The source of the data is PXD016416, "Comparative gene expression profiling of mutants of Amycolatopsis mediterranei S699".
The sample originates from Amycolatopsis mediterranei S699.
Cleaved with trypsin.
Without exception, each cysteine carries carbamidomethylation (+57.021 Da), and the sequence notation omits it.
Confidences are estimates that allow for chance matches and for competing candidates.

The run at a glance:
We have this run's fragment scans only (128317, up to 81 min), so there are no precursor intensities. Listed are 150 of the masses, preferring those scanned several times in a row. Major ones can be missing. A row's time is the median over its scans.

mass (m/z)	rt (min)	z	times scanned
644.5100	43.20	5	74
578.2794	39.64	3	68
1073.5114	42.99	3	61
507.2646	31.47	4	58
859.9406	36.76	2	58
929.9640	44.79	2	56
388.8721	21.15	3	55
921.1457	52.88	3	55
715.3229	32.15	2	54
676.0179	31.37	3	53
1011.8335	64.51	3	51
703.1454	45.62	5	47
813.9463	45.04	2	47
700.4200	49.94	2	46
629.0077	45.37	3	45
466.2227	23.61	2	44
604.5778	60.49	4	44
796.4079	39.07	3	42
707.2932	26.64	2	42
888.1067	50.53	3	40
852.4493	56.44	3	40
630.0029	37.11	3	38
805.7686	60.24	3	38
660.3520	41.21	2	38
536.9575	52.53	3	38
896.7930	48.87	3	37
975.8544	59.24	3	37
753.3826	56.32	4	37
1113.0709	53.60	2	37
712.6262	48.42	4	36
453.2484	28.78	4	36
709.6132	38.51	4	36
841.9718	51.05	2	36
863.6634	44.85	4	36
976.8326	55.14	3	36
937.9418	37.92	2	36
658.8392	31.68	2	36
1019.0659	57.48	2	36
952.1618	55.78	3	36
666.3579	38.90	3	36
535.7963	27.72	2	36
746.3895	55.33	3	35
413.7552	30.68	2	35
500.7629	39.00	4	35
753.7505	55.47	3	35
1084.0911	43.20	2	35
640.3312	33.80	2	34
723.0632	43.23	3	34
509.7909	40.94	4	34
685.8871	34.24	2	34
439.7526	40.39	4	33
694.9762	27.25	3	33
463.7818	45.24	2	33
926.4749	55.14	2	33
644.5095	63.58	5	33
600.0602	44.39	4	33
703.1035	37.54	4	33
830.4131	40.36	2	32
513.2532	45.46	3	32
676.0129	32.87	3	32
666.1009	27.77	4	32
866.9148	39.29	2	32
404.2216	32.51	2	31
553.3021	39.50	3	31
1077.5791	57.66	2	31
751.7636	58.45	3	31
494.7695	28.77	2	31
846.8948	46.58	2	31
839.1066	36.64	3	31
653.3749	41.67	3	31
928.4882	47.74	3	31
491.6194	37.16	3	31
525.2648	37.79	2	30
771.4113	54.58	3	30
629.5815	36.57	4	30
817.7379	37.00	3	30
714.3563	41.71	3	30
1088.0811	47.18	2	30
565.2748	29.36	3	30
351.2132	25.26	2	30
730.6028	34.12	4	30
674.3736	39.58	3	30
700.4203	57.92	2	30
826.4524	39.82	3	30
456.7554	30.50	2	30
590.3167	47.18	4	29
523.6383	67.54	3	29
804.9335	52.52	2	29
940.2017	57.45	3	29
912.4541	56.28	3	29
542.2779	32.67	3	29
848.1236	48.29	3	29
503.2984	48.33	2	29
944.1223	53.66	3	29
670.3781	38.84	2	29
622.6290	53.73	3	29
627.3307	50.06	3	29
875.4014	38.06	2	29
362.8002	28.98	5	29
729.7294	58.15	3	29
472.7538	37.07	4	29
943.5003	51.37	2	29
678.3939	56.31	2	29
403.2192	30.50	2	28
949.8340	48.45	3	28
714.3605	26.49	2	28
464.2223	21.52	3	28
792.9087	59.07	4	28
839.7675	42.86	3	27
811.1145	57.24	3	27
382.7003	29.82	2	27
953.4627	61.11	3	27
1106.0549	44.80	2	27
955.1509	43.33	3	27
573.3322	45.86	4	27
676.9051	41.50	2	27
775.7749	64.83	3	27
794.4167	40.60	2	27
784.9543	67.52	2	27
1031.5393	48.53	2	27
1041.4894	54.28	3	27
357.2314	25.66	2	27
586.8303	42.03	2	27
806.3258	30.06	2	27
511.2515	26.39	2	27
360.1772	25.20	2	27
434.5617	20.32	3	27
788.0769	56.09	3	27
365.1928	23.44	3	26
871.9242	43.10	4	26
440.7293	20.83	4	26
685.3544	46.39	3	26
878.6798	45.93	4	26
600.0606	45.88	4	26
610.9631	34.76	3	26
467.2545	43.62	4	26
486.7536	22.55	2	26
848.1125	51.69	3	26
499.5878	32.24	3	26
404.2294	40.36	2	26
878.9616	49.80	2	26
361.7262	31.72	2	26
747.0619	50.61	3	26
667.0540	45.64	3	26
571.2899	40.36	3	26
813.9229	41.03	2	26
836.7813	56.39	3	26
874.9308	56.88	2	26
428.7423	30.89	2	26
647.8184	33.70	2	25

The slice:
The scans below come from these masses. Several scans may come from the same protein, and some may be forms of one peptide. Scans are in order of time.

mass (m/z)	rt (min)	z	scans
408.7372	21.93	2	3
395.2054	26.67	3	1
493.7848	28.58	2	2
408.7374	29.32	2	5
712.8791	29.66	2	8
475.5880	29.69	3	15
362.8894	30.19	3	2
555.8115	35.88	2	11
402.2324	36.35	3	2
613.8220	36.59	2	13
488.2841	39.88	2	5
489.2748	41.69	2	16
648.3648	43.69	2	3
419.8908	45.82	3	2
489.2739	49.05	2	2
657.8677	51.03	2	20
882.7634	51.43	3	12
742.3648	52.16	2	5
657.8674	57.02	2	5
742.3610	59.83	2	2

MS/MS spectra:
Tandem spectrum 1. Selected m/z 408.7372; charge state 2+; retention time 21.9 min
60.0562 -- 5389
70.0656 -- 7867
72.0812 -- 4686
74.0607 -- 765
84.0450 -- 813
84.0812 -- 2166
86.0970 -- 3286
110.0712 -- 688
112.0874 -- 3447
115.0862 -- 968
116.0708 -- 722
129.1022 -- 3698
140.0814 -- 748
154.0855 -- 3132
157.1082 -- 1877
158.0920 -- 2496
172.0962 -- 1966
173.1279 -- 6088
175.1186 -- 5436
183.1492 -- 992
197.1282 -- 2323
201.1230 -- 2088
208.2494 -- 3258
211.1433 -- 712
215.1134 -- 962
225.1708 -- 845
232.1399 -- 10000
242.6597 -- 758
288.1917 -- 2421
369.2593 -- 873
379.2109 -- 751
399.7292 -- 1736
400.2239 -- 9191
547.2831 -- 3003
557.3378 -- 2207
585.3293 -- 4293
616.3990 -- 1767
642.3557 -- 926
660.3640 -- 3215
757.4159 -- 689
Matches:
1) RLVSEGR - 0.99
Source protein: Aminopeptidase N (RAM_34975, A0A9R0P384)
Identified fragments: imm(V) at 72.0812, imm(E-18) at 84.0450, imm(L/I) at 86.0970, imm(R-17) at 112.0874, y1-18 at 157.1082, y1-17 at 158.0920, y1 at 175.1186, y2-17 at 215.1134, y2 at 232.1399, b3 at 369.2593, prec-18^2 at 399.7292, prec-17^2 at 400.2239, y5 at 547.2831, a5 at 557.3378, b5 at 585.3293, b6 at 642.3557, y6 at 660.3640

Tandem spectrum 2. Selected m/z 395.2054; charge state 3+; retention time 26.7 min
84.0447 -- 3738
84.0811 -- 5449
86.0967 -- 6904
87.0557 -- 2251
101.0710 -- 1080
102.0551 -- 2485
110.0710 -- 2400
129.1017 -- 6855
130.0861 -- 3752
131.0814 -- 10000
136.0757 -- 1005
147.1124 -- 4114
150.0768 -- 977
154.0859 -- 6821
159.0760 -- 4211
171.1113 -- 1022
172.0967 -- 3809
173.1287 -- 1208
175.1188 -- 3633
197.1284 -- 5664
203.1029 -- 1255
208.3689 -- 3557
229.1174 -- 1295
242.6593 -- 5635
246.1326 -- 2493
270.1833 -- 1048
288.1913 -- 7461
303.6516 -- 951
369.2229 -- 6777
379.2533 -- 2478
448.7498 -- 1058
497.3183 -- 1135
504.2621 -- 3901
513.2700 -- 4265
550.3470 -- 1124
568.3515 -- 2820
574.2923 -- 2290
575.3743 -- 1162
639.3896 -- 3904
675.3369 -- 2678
Matches:
1) SAEEQAAKPPR - 0.99
Source protein: PadR family transcriptional regulator (RAM_36015, A0A9R0P3K2)
Identified fragments: imm(E-18) at 84.0447, imm(K-17) at 84.0811, imm(Q) at 101.0710, imm(E) at 102.0551, a2 at 131.0814, b2 at 159.0760, y1 at 175.1188, y3 at 369.2229, y8^2 at 448.7498, y4 at 497.3183, y9-18^2 at 504.2621, y9^2 at 513.2700, y5 at 568.3515, y6 at 639.3896

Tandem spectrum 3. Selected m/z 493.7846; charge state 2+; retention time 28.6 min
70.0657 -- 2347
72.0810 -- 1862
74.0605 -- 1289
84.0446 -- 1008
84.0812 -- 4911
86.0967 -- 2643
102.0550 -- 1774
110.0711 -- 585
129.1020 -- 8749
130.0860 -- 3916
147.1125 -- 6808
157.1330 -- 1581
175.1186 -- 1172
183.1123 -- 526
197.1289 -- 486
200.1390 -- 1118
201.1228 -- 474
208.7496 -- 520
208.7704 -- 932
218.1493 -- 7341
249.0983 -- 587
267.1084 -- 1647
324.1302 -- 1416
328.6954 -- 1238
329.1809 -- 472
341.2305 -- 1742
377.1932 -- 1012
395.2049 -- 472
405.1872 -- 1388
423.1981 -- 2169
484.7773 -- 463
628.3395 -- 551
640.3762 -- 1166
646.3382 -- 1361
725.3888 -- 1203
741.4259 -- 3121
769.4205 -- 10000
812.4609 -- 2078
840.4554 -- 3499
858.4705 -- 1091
Matches:
1) ALRPTTEAK - 0.99
Source protein: Aminopeptidase N (RAM_34975, A0A9R0P384)
Identified fragments: imm(P) at 70.0657, imm(T) at 74.0605, imm(E-18) at 84.0446, imm(K-17) at 84.0812, imm(L/I) at 86.0967, imm(E) at 102.0550, y1-18 at 129.1020, y1-17 at 130.0860, y1 at 147.1125, a2 at 157.1330, y2-18 at 200.1390, y2-17 at 201.1228, y2 at 218.1493, y3-18 at 329.1809, b3 at 341.2305, prec-18^2 at 484.7773, b6 at 640.3762, y6 at 646.3382, a7 at 741.4259, b7 at 769.4205, a8 at 812.4609, b8 at 840.4554

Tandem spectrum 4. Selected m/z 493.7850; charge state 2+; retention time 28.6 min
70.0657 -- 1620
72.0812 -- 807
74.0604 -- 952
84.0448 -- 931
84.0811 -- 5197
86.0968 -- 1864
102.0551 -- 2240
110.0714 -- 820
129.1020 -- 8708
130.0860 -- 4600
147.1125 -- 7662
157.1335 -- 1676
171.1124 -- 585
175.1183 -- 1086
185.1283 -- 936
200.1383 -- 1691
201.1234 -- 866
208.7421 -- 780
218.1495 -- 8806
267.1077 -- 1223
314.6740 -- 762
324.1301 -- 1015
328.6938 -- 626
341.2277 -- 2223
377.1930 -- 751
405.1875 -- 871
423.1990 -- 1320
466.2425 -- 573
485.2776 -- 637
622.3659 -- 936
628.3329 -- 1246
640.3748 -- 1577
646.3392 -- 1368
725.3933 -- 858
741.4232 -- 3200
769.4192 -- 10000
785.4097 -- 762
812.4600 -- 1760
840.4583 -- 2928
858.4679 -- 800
Same precursor as scan 3 and at about the same time. Recurring here: scan 3's b3, b6, b7, b8, y1, y2 and y6.
Matches:
1) ALRPTTEAK - 0.99
Source protein: Aminopeptidase N (RAM_34975, A0A9R0P384)
Identified fragments: imm(P) at 70.0657, imm(T) at 74.0604, imm(E-18) at 84.0448, imm(K-17) at 84.0811, imm(L/I) at 86.0968, imm(E) at 102.0551, y1-18 at 129.1020, y1-17 at 130.0860, y1 at 147.1125, a2 at 157.1335, b2 at 185.1283, y2-18 at 200.1383, y2-17 at 201.1234, y2 at 218.1495, b3 at 341.2277, b6-18 at 622.3659, y6-18 at 628.3329, b6 at 640.3748, y6 at 646.3392, a7 at 741.4232, b7 at 769.4192, y7-17 at 785.4097, a8 at 812.4600, b8 at 840.4583

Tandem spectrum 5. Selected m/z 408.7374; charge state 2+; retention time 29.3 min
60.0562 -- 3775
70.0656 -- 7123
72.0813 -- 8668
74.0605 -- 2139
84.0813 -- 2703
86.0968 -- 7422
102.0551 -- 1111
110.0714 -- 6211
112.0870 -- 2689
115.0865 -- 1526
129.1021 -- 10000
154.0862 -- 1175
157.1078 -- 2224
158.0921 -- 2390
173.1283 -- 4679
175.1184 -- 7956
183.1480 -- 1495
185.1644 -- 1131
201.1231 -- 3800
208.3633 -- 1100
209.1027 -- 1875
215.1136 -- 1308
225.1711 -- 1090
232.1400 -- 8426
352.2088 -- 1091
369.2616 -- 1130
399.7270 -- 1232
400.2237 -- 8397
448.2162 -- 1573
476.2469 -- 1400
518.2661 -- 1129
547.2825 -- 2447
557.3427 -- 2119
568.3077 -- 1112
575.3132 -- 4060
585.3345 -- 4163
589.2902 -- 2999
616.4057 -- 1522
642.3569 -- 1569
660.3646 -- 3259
The same precursor as scan 1, but 7 min later. Shared peaks include scan 1's b3, b5, b6, y1, y2, y5 and y6.
Matches:
1) RLVSEGR - 0.99
Source protein: Aminopeptidase N (RAM_34975, A0A9R0P384)
Identified fragments: imm(V) at 72.0813, imm(L/I) at 86.0968, imm(E) at 102.0551, imm(R-17) at 112.0870, y1-18 at 157.1078, y1-17 at 158.0921, y1 at 175.1184, y2-17 at 215.1136, y2 at 232.1400, b3 at 369.2616, prec-18^2 at 399.7270, prec-17^2 at 400.2237, y4 at 448.2162, y5 at 547.2825, a5 at 557.3427, b5-17 at 568.3077, b5 at 585.3345, b6 at 642.3569, y6 at 660.3646

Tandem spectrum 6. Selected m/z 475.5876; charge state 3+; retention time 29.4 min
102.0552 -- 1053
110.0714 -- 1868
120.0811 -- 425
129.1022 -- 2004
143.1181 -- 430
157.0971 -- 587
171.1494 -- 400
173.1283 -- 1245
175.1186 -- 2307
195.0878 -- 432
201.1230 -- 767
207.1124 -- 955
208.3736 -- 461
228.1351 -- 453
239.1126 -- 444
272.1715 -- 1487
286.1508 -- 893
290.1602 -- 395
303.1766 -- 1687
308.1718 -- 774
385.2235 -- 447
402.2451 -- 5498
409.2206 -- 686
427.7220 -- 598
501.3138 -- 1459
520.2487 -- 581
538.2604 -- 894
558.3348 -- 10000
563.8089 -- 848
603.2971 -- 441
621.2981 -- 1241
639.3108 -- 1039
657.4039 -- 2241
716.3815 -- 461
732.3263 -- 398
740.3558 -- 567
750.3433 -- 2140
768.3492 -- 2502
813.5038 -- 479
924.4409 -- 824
Matches:
1) GIHTETEVGVVQR - 0.99
Source protein: Aminopeptidase N (RAM_34975, A0A9R0P384)
Identified fragments: imm(E) at 102.0552, imm(H) at 110.0714, int VG-28 at 129.1022, a2 at 143.1181, int VG at 157.0971, y1 at 175.1186, int VQ at 228.1351, int HT at 239.1126, y2-17 at 286.1508, b3-18 at 290.1602, y2 at 303.1766, b3 at 308.1718, y3 at 402.2451, b4 at 409.2206, y4 at 501.3138, b5-18 at 520.2487, b5 at 538.2604, y5 at 558.3348, b6-18 at 621.2981, b6 at 639.3108, y6 at 657.4039, a7 at 740.3558, b7-18 at 750.3433, b7 at 768.3492, b9 at 924.4409

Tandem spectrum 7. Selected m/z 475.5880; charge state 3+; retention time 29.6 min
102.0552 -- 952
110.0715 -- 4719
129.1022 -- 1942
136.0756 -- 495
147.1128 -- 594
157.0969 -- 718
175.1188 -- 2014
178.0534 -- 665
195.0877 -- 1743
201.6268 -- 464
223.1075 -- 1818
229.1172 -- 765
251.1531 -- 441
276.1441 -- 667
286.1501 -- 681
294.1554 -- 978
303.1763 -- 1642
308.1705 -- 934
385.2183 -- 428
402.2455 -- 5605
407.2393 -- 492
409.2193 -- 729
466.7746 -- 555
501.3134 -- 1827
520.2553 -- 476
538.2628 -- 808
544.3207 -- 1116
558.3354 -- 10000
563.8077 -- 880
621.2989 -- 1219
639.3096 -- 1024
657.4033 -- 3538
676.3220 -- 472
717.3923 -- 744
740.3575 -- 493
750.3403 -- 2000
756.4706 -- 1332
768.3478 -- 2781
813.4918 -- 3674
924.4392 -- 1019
The same precursor as scan 6 and at about the same time. Shared peaks include scan 6's b7, b9, y1, y2, y3, y4, y5 and y6.
Matches:
1) GIHTETEVGVVQR - 0.99
Source protein: Aminopeptidase N (RAM_34975, A0A9R0P384)
Identified fragments: imm(E) at 102.0552, imm(H) at 110.0715, int VG-28 at 129.1022, int VG at 157.0969, y1 at 175.1188, y3^2 at 201.6268, int EV at 229.1172, y2-17 at 286.1501, y2 at 303.1763, b3 at 308.1705, y3-17 at 385.2183, y3 at 402.2455, b4 at 409.2193, y4 at 501.3134, b5-18 at 520.2553, b5 at 538.2628, y5 at 558.3354, b6-18 at 621.2989, b6 at 639.3096, y6 at 657.4033, a7 at 740.3575, b7-18 at 750.3403, b7 at 768.3478, b9 at 924.4392

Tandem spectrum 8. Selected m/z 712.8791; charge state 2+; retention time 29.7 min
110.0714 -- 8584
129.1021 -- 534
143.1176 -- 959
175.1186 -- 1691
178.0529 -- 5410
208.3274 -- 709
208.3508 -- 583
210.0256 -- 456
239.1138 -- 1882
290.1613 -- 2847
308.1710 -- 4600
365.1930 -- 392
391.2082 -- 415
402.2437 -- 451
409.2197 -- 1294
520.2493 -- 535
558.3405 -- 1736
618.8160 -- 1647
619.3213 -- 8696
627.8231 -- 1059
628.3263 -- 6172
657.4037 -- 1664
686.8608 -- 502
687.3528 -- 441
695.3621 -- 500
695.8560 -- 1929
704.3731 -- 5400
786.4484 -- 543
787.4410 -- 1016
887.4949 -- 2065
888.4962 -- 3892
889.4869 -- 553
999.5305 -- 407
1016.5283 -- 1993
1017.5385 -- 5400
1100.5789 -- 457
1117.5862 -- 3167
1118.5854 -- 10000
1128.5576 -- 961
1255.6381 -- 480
The same neutral mass as scan 7, in a different charge state and at about the same time. Recurring here: that scan's b3, b4, y1, y3, y5 and y6.
Matches:
1) GIHTETEVGVVQR - 0.99
Source protein: Aminopeptidase N (RAM_34975, A0A9R0P384)
Identified fragments: imm(H) at 110.0714, a2 at 143.1176, y1 at 175.1186, int HT at 239.1138, b3-18 at 290.1613, b3 at 308.1710, b4-18 at 391.2082, y3 at 402.2437, b4 at 409.2197, b5-18 at 520.2493, y5 at 558.3405, y11-18^2 at 618.8160, y11^2 at 627.8231, y6 at 657.4037, prec-17^2 at 704.3731, y7 at 786.4484, y8 at 887.4949, y9 at 1016.5283, y10 at 1117.5862

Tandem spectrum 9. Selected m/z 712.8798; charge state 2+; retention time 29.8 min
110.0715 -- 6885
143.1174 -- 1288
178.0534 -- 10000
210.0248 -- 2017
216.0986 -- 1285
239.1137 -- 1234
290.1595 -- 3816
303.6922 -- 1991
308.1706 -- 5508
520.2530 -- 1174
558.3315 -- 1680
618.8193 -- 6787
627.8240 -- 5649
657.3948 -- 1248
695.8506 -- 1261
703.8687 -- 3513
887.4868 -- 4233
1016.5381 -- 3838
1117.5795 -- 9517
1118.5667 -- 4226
Same precursor as scan 8 and at about the same time. Shared peaks include that scan's b3, y5, y6, y8, y9, y10 and y11^2.
Matches:
1) GIHTETEVGVVQR - 0.99
Source protein: Aminopeptidase N (RAM_34975, A0A9R0P384)
Identified fragments: imm(H) at 110.0715, a2 at 143.1174, int HT at 239.1137, b3-18 at 290.1595, b3 at 308.1706, b5-18 at 520.2530, y5 at 558.3315, y11-18^2 at 618.8193, y11^2 at 627.8240, y6 at 657.3948, prec-18^2 at 703.8687, y8 at 887.4868, y9 at 1016.5381, y10 at 1117.5795

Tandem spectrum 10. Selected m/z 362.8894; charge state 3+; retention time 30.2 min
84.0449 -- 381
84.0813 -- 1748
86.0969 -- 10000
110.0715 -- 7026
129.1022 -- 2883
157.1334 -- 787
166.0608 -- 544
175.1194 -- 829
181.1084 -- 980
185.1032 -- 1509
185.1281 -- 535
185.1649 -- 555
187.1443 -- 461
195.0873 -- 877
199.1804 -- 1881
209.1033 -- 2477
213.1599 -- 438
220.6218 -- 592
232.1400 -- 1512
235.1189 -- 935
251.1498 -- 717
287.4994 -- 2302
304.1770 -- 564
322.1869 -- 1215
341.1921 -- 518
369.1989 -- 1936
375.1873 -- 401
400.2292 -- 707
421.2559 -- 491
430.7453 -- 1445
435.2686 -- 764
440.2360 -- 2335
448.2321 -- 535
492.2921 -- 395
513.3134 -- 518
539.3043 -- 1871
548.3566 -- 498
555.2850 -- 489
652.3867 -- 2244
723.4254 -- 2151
Matches:
1) LLHALVAHGR - 0.99
Source protein: Aminopeptidase N (RAM_34975, A0A9R0P384)
Identified fragments: imm(L/I) at 86.0969, imm(H) at 110.0715, int AL-28 at 157.1334, y1 at 175.1194, int HA-28 at 181.1084, y3^2 at 185.1032, int AL at 185.1281, int LV-28 at 185.1649, int HG at 195.0873, a2 at 199.1804, int HA at 209.1033, int LV at 213.1599, y4^2 at 220.6218, y2 at 232.1400, int LH at 251.1498, y8^3 at 287.4994, int LHA at 322.1869, y3 at 369.1989, int HALV at 421.2559, y8^2 at 430.7453, b4 at 435.2686, y4 at 440.2360, y5 at 539.3043, b5 at 548.3566, y6 at 652.3867, y7 at 723.4254

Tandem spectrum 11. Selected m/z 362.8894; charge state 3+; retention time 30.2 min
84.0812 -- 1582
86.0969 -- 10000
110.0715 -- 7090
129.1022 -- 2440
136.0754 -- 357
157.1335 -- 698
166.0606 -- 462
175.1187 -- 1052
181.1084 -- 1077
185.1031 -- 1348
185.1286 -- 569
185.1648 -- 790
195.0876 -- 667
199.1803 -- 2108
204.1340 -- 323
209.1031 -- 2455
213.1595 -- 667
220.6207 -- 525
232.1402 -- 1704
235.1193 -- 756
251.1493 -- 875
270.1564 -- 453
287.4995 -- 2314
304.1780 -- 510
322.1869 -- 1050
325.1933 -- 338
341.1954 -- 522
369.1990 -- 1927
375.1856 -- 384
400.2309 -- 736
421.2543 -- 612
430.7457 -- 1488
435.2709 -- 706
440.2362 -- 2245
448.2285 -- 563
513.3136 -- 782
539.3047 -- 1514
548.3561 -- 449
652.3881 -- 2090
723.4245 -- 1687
The same precursor as scan 10 and at about the same time. The peaks in common include that scan's y3^2, y4, y4^2, y5, y6, y7, y8^2 and y8^3.
Matches:
1) LLHALVAHGR - 0.99
Source protein: Aminopeptidase N (RAM_34975, A0A9R0P384)
Identified fragments: imm(L/I) at 86.0969, imm(H) at 110.0715, int AL-28 at 157.1335, y1 at 175.1187, int HA-28 at 181.1084, y3^2 at 185.1031, int AL at 185.1286, int LV-28 at 185.1648, int HG at 195.0876, a2 at 199.1803, int HA at 209.1031, int LV at 213.1595, y4^2 at 220.6207, y2 at 232.1402, int LH at 251.1493, y5^2 at 270.1564, y8^3 at 287.4995, int LHA at 322.1869, y9^3 at 325.1933, y3 at 369.1990, int HALV at 421.2543, y8^2 at 430.7457, b4 at 435.2709, y4 at 440.2362, y5 at 539.3047, b5 at 548.3561, y6 at 652.3881, y7 at 723.4245

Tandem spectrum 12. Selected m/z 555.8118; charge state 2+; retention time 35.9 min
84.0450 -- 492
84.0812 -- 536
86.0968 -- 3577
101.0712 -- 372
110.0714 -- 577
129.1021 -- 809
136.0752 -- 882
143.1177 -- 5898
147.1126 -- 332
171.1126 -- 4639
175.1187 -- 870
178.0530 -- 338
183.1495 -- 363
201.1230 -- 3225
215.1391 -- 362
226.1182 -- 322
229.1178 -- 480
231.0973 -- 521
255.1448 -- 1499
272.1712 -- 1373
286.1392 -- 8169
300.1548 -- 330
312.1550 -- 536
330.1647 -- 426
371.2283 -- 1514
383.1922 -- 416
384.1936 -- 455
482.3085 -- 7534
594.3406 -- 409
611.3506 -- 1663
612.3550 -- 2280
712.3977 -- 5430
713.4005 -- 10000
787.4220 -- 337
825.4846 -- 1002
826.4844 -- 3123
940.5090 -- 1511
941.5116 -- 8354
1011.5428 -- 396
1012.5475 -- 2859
Matches:
1) VADITEPLPR - 0.99
Source protein: Aminopeptidase N (RAM_34975, A0A9R0P384)
Identified fragments: imm(E-18) at 84.0450, imm(L/I) at 86.0968, a2 at 143.1177, b2 at 171.1126, y1 at 175.1187, int DI-28 at 201.1230, int IT at 215.1391, int DI at 229.1178, int TE at 231.0973, y2-17 at 255.1448, y2 at 272.1712, b3 at 286.1392, int ADI at 300.1548, int DIT-18 at 312.1550, int DIT at 330.1647, y4 at 482.3085, y5 at 611.3506, y6 at 712.3977, y7 at 825.4846, y8 at 940.5090, y9 at 1011.5428

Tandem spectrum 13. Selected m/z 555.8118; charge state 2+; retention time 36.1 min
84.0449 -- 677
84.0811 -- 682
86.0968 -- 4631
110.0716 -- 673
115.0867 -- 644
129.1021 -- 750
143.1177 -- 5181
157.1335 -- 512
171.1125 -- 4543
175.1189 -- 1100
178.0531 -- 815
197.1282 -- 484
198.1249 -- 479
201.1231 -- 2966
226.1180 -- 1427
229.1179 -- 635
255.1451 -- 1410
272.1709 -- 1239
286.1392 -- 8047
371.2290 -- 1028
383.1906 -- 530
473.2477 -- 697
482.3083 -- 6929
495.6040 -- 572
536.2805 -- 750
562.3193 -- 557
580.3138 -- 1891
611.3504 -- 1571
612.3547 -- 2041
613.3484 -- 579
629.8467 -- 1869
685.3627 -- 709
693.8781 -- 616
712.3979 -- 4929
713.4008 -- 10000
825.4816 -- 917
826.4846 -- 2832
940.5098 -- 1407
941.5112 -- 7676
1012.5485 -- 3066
Same precursor as scan 12 and at about the same time. Shared peaks include scan 12's b3, y1, y2, y4, y5, y6, y7 and y8.
Matches:
1) VADITEPLPR - 0.99
Source protein: Aminopeptidase N (RAM_34975, A0A9R0P384)
Identified fragments: imm(E-18) at 84.0449, imm(L/I) at 86.0968, a2 at 143.1177, b2 at 171.1125, y1 at 175.1189, int DI-28 at 201.1231, int DI at 229.1179, y2-17 at 255.1451, y2 at 272.1709, b3 at 286.1392, y4 at 482.3083, y5 at 611.3504, y6 at 712.3979, y7 at 825.4816, y8 at 940.5098

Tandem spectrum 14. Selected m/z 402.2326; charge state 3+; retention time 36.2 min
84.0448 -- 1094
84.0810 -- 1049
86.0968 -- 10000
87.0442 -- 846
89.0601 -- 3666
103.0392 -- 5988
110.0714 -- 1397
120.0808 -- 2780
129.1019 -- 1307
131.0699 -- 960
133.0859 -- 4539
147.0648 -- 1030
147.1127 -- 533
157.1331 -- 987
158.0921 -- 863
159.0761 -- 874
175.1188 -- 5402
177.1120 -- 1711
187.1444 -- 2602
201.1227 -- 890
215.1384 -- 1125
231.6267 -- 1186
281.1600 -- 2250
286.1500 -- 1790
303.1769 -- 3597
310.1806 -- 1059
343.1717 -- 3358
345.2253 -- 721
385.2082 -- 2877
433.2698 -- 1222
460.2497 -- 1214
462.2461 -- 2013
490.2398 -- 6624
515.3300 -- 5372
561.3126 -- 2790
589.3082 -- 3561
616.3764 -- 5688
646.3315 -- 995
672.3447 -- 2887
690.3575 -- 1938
Matches:
1) ARDFVTLVQR - 0.99
Source protein: Aminopeptidase N (RAM_34975, A0A9R0P384)
Identified fragments: imm(Q-17) at 84.0448, imm(L/I) at 86.0968, imm(F) at 120.0808, y1-17 at 158.0921, y1 at 175.1188, int TL-28 at 187.1444, int VT at 201.1227, int TL at 215.1384, y2-17 at 286.1500, y2 at 303.1769, b3 at 343.1717, a4 at 462.2461, b4 at 490.2398, y4 at 515.3300, a5 at 561.3126, b5 at 589.3082, y5 at 616.3764, b6-18 at 672.3447, b6 at 690.3575

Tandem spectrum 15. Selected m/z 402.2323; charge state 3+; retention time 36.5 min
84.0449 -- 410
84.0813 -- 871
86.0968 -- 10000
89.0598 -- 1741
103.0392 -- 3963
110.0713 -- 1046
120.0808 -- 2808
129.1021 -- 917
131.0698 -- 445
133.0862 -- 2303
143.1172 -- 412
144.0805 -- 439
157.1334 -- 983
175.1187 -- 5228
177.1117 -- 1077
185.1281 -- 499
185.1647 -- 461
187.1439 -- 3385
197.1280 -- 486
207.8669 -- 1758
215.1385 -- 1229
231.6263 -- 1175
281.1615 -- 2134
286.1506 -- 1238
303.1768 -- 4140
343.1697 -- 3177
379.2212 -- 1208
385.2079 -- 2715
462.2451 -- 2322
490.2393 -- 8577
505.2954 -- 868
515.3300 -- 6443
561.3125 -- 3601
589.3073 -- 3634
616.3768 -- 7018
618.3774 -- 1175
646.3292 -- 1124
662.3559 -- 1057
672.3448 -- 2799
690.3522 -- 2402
Same precursor as scan 14 and at about the same time. The peaks in common include that scan's b3, b4, b5, b6, y1, y2, y4 and y5.
Matches:
1) ARDFVTLVQR - 0.99
Source protein: Aminopeptidase N (RAM_34975, A0A9R0P384)
Identified fragments: imm(Q-17) at 84.0449, imm(L/I) at 86.0968, imm(F) at 120.0808, y1 at 175.1187, int TL-28 at 187.1439, int TL-18 at 197.1280, int TL at 215.1385, y2-17 at 286.1506, y2 at 303.1768, b3 at 343.1697, a4 at 462.2451, b4 at 490.2393, y4 at 515.3300, a5 at 561.3125, b5 at 589.3073, y5 at 616.3768, a6 at 662.3559, b6-18 at 672.3448, b6 at 690.3522

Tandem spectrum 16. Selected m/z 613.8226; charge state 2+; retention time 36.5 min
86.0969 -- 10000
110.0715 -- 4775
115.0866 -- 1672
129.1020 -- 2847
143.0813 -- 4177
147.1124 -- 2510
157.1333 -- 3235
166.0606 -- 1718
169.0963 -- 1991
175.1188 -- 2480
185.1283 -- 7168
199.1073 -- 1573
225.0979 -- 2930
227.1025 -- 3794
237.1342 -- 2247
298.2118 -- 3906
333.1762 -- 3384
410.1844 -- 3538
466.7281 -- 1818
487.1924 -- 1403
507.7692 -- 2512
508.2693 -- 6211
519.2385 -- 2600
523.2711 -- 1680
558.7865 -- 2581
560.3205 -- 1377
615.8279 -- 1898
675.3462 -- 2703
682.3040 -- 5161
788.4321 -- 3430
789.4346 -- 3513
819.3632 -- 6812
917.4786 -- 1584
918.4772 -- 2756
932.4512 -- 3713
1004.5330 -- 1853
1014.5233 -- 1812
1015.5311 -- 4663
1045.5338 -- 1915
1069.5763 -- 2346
Matches:
1) AAAPEIDAELAR - 0.60
Source protein: Aminopeptidase N (RAM_34975, A0A9R0P384), if the peptide is right
Identified fragments: imm(L/I) at 86.0969, a2 at 115.0866, b2 at 143.0813, y1 at 175.1188

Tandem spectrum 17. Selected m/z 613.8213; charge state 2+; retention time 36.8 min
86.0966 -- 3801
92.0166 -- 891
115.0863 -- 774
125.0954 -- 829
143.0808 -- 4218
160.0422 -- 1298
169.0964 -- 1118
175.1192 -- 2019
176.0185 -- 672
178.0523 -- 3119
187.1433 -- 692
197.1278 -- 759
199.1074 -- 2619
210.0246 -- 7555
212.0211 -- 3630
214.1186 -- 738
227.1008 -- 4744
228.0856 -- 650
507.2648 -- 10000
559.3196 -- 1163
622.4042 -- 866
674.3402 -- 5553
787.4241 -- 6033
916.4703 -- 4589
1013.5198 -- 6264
Matches:
1) AAAPEIDAELAR - 0.99
Source protein: Aminopeptidase N (RAM_34975, A0A9R0P384)
Identified fragments: imm(L/I) at 86.0966, a2 at 115.0863, b2 at 143.0808, int AP at 169.0964, y1 at 175.1192, int PE-28 at 199.1074, b3 at 214.1186, int PE at 227.1008, y9^2 at 507.2648, y5 at 559.3196, y6 at 674.3402, y7 at 787.4241, y8 at 916.4703, y9 at 1013.5198

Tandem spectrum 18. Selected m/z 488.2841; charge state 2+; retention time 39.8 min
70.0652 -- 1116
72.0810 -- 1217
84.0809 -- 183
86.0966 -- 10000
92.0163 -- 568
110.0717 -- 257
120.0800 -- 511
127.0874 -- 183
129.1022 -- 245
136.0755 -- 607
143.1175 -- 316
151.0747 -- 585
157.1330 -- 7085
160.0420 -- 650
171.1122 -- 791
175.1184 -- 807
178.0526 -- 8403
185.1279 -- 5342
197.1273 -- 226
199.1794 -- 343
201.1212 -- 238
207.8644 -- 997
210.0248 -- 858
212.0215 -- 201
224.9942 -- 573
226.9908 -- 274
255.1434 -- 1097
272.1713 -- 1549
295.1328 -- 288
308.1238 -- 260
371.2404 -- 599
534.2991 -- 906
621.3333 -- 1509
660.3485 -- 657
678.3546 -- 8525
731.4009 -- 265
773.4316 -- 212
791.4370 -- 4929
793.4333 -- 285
Matches:
1) ALLGSYVPR - 0.99
Source protein: Aminopeptidase N (RAM_34975, A0A9R0P384)
Identified fragments: imm(P) at 70.0652, imm(V) at 72.0810, imm(L/I) at 86.0966, imm(Y) at 136.0755, int LG-28 at 143.1175, a2 at 157.1330, int LG at 171.1122, y1 at 175.1184, b2 at 185.1279, int VP at 197.1273, y2-17 at 255.1434, y2 at 272.1713, int GSY at 308.1238, y3 at 371.2404, y4 at 534.2991, y5 at 621.3333, y6-18 at 660.3485, y6 at 678.3546, y7-18 at 773.4316, y7 at 791.4370

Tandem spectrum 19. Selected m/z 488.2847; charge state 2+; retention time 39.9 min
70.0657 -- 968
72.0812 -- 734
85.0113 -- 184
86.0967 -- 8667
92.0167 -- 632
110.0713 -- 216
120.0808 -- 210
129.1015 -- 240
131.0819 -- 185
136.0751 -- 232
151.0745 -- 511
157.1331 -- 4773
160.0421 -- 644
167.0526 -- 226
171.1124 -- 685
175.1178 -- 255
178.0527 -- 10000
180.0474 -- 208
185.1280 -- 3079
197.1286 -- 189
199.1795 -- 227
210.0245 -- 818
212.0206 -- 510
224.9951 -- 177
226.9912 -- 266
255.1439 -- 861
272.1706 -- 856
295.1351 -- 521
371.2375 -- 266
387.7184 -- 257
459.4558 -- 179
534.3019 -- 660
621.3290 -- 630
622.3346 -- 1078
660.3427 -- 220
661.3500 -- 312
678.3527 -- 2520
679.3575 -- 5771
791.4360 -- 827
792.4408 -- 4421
Same precursor as scan 18 and at about the same time. Recurring here: scan 18's b2, y1, y2, y3, y4, y5, y6 and y7.
Matches:
1) ALLGSYVPR - 0.99
Source protein: Aminopeptidase N (RAM_34975, A0A9R0P384)
Identified fragments: imm(P) at 70.0657, imm(V) at 72.0812, imm(L/I) at 86.0967, imm(Y) at 136.0751, a2 at 157.1331, int LG at 171.1124, y1 at 175.1178, b2 at 185.1280, int VP at 197.1286, y2-17 at 255.1439, y2 at 272.1706, y3 at 371.2375, y4 at 534.3019, y5 at 621.3290, y6-18 at 660.3427, y6 at 678.3527, y7 at 791.4360

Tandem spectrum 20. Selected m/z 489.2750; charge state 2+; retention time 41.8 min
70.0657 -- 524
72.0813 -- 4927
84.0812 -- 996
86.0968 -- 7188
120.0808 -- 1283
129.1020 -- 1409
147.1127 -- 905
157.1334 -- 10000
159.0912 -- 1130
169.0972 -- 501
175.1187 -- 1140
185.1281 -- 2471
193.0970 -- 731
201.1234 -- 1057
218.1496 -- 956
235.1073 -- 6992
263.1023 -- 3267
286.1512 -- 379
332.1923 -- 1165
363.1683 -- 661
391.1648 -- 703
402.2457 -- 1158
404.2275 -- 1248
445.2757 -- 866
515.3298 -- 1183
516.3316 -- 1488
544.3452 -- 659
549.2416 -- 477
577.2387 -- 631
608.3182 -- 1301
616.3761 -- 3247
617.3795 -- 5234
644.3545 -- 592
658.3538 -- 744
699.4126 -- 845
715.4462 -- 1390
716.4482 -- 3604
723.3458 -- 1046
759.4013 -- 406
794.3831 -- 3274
Against scan 15, this peptide measures about 227.14 Da lighter. Shared peaks include that scan's y1, y4 and y5. Shifted by that mass: scan 15's b4 to 263.1023 (b2 here).
Matches:
1) DFVTLVQR - 0.99
Source protein: Aminopeptidase N (RAM_34975, A0A9R0P384)
Identified fragments: imm(V) at 72.0813, imm(L/I) at 86.0968, imm(F) at 120.0808, y1 at 175.1187, int VT at 201.1234, a2 at 235.1073, b2 at 263.1023, y2-17 at 286.1512, y3 at 402.2457, y4 at 515.3298, y5 at 616.3761, y6 at 715.4462
Further peaks fit a co-eluting peptide: AIADGFWAK (2+), giving y1 at 147.1127, b2 at 185.1281, y2 at 218.1496, y3 at 404.2275, y5 at 608.3182, y6 at 723.3458, y7 at 794.3831

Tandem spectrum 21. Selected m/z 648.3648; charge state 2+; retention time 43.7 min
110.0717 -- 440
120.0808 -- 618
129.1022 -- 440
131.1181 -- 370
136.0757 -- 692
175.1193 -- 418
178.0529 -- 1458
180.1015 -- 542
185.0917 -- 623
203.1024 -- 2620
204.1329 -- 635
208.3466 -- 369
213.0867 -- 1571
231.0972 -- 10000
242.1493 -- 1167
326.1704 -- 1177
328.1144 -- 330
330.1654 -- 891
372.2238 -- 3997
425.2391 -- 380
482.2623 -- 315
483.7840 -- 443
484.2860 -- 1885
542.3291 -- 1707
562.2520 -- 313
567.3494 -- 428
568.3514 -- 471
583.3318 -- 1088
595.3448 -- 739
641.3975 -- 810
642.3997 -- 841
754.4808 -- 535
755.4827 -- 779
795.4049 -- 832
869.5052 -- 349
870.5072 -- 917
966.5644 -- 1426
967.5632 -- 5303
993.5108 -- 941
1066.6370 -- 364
Matches:
1) TEVPDLVGLPAGK - 0.99
Source protein: Aminopeptidase N (RAM_34975, A0A9R0P384)
Identified fragments: y1-18 at 129.1022, a2 at 203.1024, y2 at 204.1329, b2-18 at 213.0867, b2 at 231.0972, int EVP at 326.1704, b3 at 330.1654, y4 at 372.2238, int VPDL at 425.2391, int PDLVG at 482.2623, y10^2 at 483.7840, y6 at 542.3291, int PDLVGL at 595.3448, y7 at 641.3975, y8 at 754.4808, y9 at 869.5052, y10 at 966.5644

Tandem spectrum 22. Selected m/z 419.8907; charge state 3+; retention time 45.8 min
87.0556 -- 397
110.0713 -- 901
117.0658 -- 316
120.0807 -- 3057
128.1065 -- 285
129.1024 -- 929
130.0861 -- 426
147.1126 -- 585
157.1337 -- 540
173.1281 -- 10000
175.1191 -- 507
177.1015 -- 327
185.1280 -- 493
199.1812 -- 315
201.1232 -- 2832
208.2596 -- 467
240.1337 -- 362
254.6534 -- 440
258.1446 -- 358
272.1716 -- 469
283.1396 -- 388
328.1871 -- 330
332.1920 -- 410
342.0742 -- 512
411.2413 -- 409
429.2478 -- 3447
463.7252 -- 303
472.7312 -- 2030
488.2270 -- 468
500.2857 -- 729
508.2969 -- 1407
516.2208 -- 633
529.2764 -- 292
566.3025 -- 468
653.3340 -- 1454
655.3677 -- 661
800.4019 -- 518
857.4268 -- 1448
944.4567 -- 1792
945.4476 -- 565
Matches:
1) SLISGFSHPGQK - 0.99
Source protein: Aminopeptidase N (RAM_34975, A0A9R0P384)
Identified fragments: imm(H) at 110.0713, imm(F) at 120.0807, y1-18 at 129.1024, y1-17 at 130.0861, y1 at 147.1126, a2 at 173.1281, b2 at 201.1232, y2-17 at 258.1446, int PGQ at 283.1396, y3 at 332.1920, y4 at 429.2478, y9-18^2 at 463.7252, y9^2 at 472.7312, y10^2 at 529.2764, y5 at 566.3025, y6 at 653.3340, y7 at 800.4019, y8 at 857.4268, y9 at 944.4567

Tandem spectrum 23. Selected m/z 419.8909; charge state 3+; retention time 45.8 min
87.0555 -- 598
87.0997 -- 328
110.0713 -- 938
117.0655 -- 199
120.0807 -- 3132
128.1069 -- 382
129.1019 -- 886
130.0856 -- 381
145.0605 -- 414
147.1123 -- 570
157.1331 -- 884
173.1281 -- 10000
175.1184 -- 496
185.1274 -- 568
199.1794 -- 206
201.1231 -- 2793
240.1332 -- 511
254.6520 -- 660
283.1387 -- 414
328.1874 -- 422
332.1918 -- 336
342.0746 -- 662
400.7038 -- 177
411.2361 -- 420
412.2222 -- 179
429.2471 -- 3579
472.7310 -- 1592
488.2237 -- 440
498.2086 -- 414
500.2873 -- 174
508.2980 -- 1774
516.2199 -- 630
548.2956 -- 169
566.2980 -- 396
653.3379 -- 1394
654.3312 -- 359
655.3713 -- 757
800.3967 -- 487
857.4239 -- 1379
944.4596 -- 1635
Same precursor as scan 22 and at about the same time. Shared peaks include that scan's y3, y4, y5, y6, y7, y8, y9 and y9^2.
Matches:
1) SLISGFSHPGQK - 0.99
Source protein: Aminopeptidase N (RAM_34975, A0A9R0P384)
Identified fragments: imm(H) at 110.0713, int SG-28 at 117.0655, imm(F) at 120.0807, y1-18 at 129.1019, y1-17 at 130.0856, int SG at 145.0605, y1 at 147.1123, a2 at 173.1281, b2 at 201.1231, int PGQ at 283.1387, y3 at 332.1918, y7^2 at 400.7038, y4-18 at 411.2361, y4-17 at 412.2222, y4 at 429.2471, y9^2 at 472.7310, y5 at 566.2980, y6 at 653.3379, y7 at 800.3967, y8 at 857.4239, y9 at 944.4596

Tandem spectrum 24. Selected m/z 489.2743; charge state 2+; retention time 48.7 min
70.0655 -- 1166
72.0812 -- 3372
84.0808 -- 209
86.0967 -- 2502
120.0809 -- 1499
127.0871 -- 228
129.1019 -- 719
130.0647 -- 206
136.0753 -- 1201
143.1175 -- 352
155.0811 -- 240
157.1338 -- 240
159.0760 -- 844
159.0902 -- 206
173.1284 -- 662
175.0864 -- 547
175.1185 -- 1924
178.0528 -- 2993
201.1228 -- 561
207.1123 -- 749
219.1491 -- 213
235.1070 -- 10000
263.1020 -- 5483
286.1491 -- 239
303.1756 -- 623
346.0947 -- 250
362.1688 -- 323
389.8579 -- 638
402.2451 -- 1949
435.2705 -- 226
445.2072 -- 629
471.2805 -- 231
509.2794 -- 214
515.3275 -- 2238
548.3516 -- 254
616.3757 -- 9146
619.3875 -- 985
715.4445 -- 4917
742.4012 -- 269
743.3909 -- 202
The same precursor as scan 20, but 7 min later. The peaks in common include that scan's b2, y1, y3, y4, y5 and y6.
Matches:
1) DFVTLVQR - 0.99
Source protein: Aminopeptidase N (RAM_34975, A0A9R0P384)
Identified fragments: imm(V) at 72.0812, imm(L/I) at 86.0967, imm(F) at 120.0809, int VT-28 at 173.1284, y1 at 175.1185, int VT at 201.1228, a2 at 235.1070, b2 at 263.1020, y2-17 at 286.1491, y2 at 303.1756, b3 at 362.1688, y3 at 402.2451, b4-18 at 445.2072, y4 at 515.3275, y5 at 616.3757, y6 at 715.4445

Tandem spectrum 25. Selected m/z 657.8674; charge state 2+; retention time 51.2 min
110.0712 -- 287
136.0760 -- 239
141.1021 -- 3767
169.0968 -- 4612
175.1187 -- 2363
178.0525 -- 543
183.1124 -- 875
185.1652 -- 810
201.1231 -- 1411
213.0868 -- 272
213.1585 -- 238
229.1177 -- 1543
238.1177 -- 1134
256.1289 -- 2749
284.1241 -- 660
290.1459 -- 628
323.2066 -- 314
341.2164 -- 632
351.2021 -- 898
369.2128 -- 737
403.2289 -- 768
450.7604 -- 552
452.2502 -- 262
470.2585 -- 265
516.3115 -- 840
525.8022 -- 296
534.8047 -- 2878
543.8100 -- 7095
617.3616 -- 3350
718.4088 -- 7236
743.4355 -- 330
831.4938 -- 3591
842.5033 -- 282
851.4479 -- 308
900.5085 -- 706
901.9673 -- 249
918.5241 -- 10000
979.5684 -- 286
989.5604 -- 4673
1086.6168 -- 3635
Matches:
1) LDPASLTTLIDR - 0.99
Source protein: Aminopeptidase N (RAM_34975, A0A9R0P384)
Identified fragments: int PA-28 at 141.1021, int PA at 169.0968, y1 at 175.1187, a2 at 201.1231, int DP at 213.0868, b2 at 229.1177, int PAS-18 at 238.1177, int PAS at 256.1289, int DPA at 284.1241, y2 at 290.1459, int PASL at 369.2128, y3 at 403.2289, y8-18^2 at 450.7604, int PASLT at 470.2585, y4 at 516.3115, y10-18^2 at 534.8047, y10^2 at 543.8100, y5 at 617.3616, y6 at 718.4088, y7 at 831.4938, y8-18 at 900.5085, y8 at 918.5241, y9 at 989.5604, y10 at 1086.6168

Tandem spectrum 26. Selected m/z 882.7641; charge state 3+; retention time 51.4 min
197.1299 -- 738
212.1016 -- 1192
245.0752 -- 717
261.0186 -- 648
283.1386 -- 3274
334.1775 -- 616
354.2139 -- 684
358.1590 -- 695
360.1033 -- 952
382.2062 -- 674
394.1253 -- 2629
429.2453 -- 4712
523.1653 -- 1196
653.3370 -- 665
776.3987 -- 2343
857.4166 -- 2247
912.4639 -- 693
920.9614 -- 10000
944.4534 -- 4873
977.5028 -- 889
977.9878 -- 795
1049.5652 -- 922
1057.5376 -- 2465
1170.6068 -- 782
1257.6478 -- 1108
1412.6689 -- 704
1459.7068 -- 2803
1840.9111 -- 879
Relative to scan 23, the neutral mass is about 1388.62 Da heavier. Shared peaks include that scan's y4, y6, y8 and y9.
Matches:
1) AVYDDELPNAVSDSLISGFSHPGQK - 0.90
Source protein: Aminopeptidase N (RAM_34975, A0A9R0P384)
Identified fragments: int PN at 212.1016, int DE at 245.0752, int PNA at 283.1386, b3 at 334.1775, int DEL at 358.1590, int DDE at 360.1033, int PNAV at 382.2062, int YDD at 394.1253, y4 at 429.2453, int YDDE at 523.1653, y6 at 653.3370, y8 at 857.4166, y18-17^2 at 912.4639, y18^2 at 920.9614, y9 at 944.4534, y19^2 at 977.5028, y10 at 1057.5376, y11 at 1170.6068, y12 at 1257.6478, y14 at 1459.7068, y18 at 1840.9111

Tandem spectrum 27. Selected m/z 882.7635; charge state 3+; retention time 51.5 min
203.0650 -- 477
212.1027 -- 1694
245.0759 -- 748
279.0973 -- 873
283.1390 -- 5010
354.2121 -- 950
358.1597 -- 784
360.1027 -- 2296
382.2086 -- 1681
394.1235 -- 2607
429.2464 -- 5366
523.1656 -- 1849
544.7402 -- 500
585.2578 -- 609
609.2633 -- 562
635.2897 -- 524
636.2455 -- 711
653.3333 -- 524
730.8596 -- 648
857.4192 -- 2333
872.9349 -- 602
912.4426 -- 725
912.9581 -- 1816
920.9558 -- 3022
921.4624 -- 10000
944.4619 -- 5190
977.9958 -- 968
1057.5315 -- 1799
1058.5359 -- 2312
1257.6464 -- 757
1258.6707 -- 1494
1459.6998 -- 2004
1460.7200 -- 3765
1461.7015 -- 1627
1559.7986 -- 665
The same precursor as scan 26 and at about the same time. Recurring here: scan 26's y4, y6, y8, y9, y10, y12, y14 and y18^2.
Matches:
1) AVYDDELPNAVSDSLISGFSHPGQK - 0.90
Source protein: Aminopeptidase N (RAM_34975, A0A9R0P384)
Identified fragments: int PNA at 283.1390, int DEL at 358.1597, int DDE at 360.1027, int PNAV at 382.2086, int YDD at 394.1235, y4 at 429.2464, int YDDE at 523.1656, y6 at 653.3333, y8 at 857.4192, y18-17^2 at 912.4426, y18^2 at 920.9558, y9 at 944.4619, y10 at 1057.5315, y10 13C at 1058.5359, y12 at 1257.6464, y14 at 1459.6998

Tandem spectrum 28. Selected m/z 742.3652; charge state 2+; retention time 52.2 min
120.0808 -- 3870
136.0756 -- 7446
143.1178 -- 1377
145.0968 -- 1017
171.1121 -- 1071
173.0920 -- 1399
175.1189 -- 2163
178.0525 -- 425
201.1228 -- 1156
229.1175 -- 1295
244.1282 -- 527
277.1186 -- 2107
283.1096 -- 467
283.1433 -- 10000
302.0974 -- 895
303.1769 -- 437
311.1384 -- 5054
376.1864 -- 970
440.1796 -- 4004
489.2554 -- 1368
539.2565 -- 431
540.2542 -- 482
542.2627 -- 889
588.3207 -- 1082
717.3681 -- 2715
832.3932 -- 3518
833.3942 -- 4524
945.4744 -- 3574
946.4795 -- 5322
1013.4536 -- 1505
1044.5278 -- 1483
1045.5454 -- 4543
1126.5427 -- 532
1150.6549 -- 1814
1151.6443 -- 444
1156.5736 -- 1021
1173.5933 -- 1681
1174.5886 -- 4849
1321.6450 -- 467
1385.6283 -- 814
Matches:
1) YFEVIDEVWQR - 0.99
Source protein: Aminopeptidase N (RAM_34975, A0A9R0P384)
Identified fragments: imm(F) at 120.0808, imm(Y) at 136.0756, y1 at 175.1189, int EV-28 at 201.1228, int EV at 229.1175, int FE at 277.1186, a2 at 283.1433, y2 at 303.1769, b2 at 311.1384, int FEV at 376.1864, b3 at 440.1796, y3 at 489.2554, b4 at 539.2565, y4 at 588.3207, y5 at 717.3681, y6 at 832.3932, y7 at 945.4744, y9-17 at 1156.5736, y9 at 1173.5933

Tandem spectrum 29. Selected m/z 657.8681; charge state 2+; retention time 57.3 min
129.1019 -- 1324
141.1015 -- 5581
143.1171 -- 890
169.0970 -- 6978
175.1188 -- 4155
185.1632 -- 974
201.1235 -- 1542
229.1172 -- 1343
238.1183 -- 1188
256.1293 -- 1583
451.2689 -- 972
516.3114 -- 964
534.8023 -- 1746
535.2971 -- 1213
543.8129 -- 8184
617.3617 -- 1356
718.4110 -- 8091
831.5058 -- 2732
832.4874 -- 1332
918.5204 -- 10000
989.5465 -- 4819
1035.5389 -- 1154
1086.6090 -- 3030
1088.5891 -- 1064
The same precursor as scan 25, but 6 min later. Shared peaks include that scan's y4, y5, y6, y7, y8, y9, y10 and y10^2.
Matches:
1) LDPASLTTLIDR - 0.99
Source protein: Aminopeptidase N (RAM_34975, A0A9R0P384)
Identified fragments: int PA-28 at 141.1015, int PA at 169.0970, y1 at 175.1188, a2 at 201.1235, b2 at 229.1172, int PAS-18 at 238.1183, int PAS at 256.1293, y4 at 516.3114, y10-18^2 at 534.8023, y10-17^2 at 535.2971, y10^2 at 543.8129, y5 at 617.3617, y6 at 718.4110, y7 at 831.5058, y8 at 918.5204, y9 at 989.5465, y10 at 1086.6090

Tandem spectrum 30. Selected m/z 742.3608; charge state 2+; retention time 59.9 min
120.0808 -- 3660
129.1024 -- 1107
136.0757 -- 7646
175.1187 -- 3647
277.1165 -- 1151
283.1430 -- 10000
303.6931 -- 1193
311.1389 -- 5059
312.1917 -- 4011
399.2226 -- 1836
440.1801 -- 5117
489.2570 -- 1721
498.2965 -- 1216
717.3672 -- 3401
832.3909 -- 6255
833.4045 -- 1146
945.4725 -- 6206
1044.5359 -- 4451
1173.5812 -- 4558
The same precursor as scan 28, but 8 min later. Shared peaks include that scan's b2, b3, y1, y3, y5, y6, y7 and y9.
Matches:
1) YFEVIDEVWQR - 0.90
Source protein: Aminopeptidase N (RAM_34975, A0A9R0P384)
Identified fragments: imm(F) at 120.0808, imm(Y) at 136.0757, y1 at 175.1187, int FE at 277.1165, a2 at 283.1430, b2 at 311.1389, b3 at 440.1801, y3 at 489.2570, y5 at 717.3672, y6 at 832.3909, y7 at 945.4725, y8 at 1044.5359, y9 at 1173.5812

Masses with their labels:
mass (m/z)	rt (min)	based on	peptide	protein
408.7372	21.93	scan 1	RLVSEGR	Aminopeptidase N (A0A9R0P384)
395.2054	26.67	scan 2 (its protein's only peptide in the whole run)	SAEEQAAKPPR	PadR family transcriptional regulator (A0A9R0P3K2) (rests on one peptide)
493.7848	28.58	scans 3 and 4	ALRPTTEAK	Aminopeptidase N (A0A9R0P384)
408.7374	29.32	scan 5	RLVSEGR	Aminopeptidase N (A0A9R0P384)
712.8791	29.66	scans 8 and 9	GIHTETEVGVVQR	Aminopeptidase N (A0A9R0P384)
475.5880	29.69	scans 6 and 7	GIHTETEVGVVQR	Aminopeptidase N (A0A9R0P384)
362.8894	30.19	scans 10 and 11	LLHALVAHGR	Aminopeptidase N (A0A9R0P384)
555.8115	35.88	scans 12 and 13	VADITEPLPR	Aminopeptidase N (A0A9R0P384)
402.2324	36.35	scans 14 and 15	ARDFVTLVQR	Aminopeptidase N (A0A9R0P384)
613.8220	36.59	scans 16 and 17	AAAPEIDAELAR	Aminopeptidase N (A0A9R0P384)
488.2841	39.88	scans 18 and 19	ALLGSYVPR	Aminopeptidase N (A0A9R0P384)
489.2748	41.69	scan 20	DFVTLVQR	Aminopeptidase N (A0A9R0P384)
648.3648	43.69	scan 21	TEVPDLVGLPAGK	Aminopeptidase N (A0A9R0P384)
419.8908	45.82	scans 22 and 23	SLISGFSHPGQK	Aminopeptidase N (A0A9R0P384)
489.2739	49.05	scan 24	DFVTLVQR	Aminopeptidase N (A0A9R0P384)
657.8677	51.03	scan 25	LDPASLTTLIDR	Aminopeptidase N (A0A9R0P384)
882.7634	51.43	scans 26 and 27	AVYDDELPNAVSDSLISGFSHPGQK	Aminopeptidase N (A0A9R0P384)
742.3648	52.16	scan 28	YFEVIDEVWQR	Aminopeptidase N (A0A9R0P384)
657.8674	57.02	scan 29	LDPASLTTLIDR	Aminopeptidase N (A0A9R0P384)
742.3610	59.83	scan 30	YFEVIDEVWQR	Aminopeptidase N (A0A9R0P384)

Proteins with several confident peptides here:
- Scans 1, 3, 4, 5, 6, 7, 8, 9, 10, 11, 12, 13, 14, 15, 17, 18, 19, 20, 21, 22, 23, 24, 25, 26, 27, 28, 29 and 30: 14 peptides of Aminopeptidase N (RAM_34975, A0A9R0P384). These scans cover residues 521-533, 549-570, 588-610, 697-718, 733-741, 748-792 and 833-839 of its 855 residues. Scan 16 may belong here too.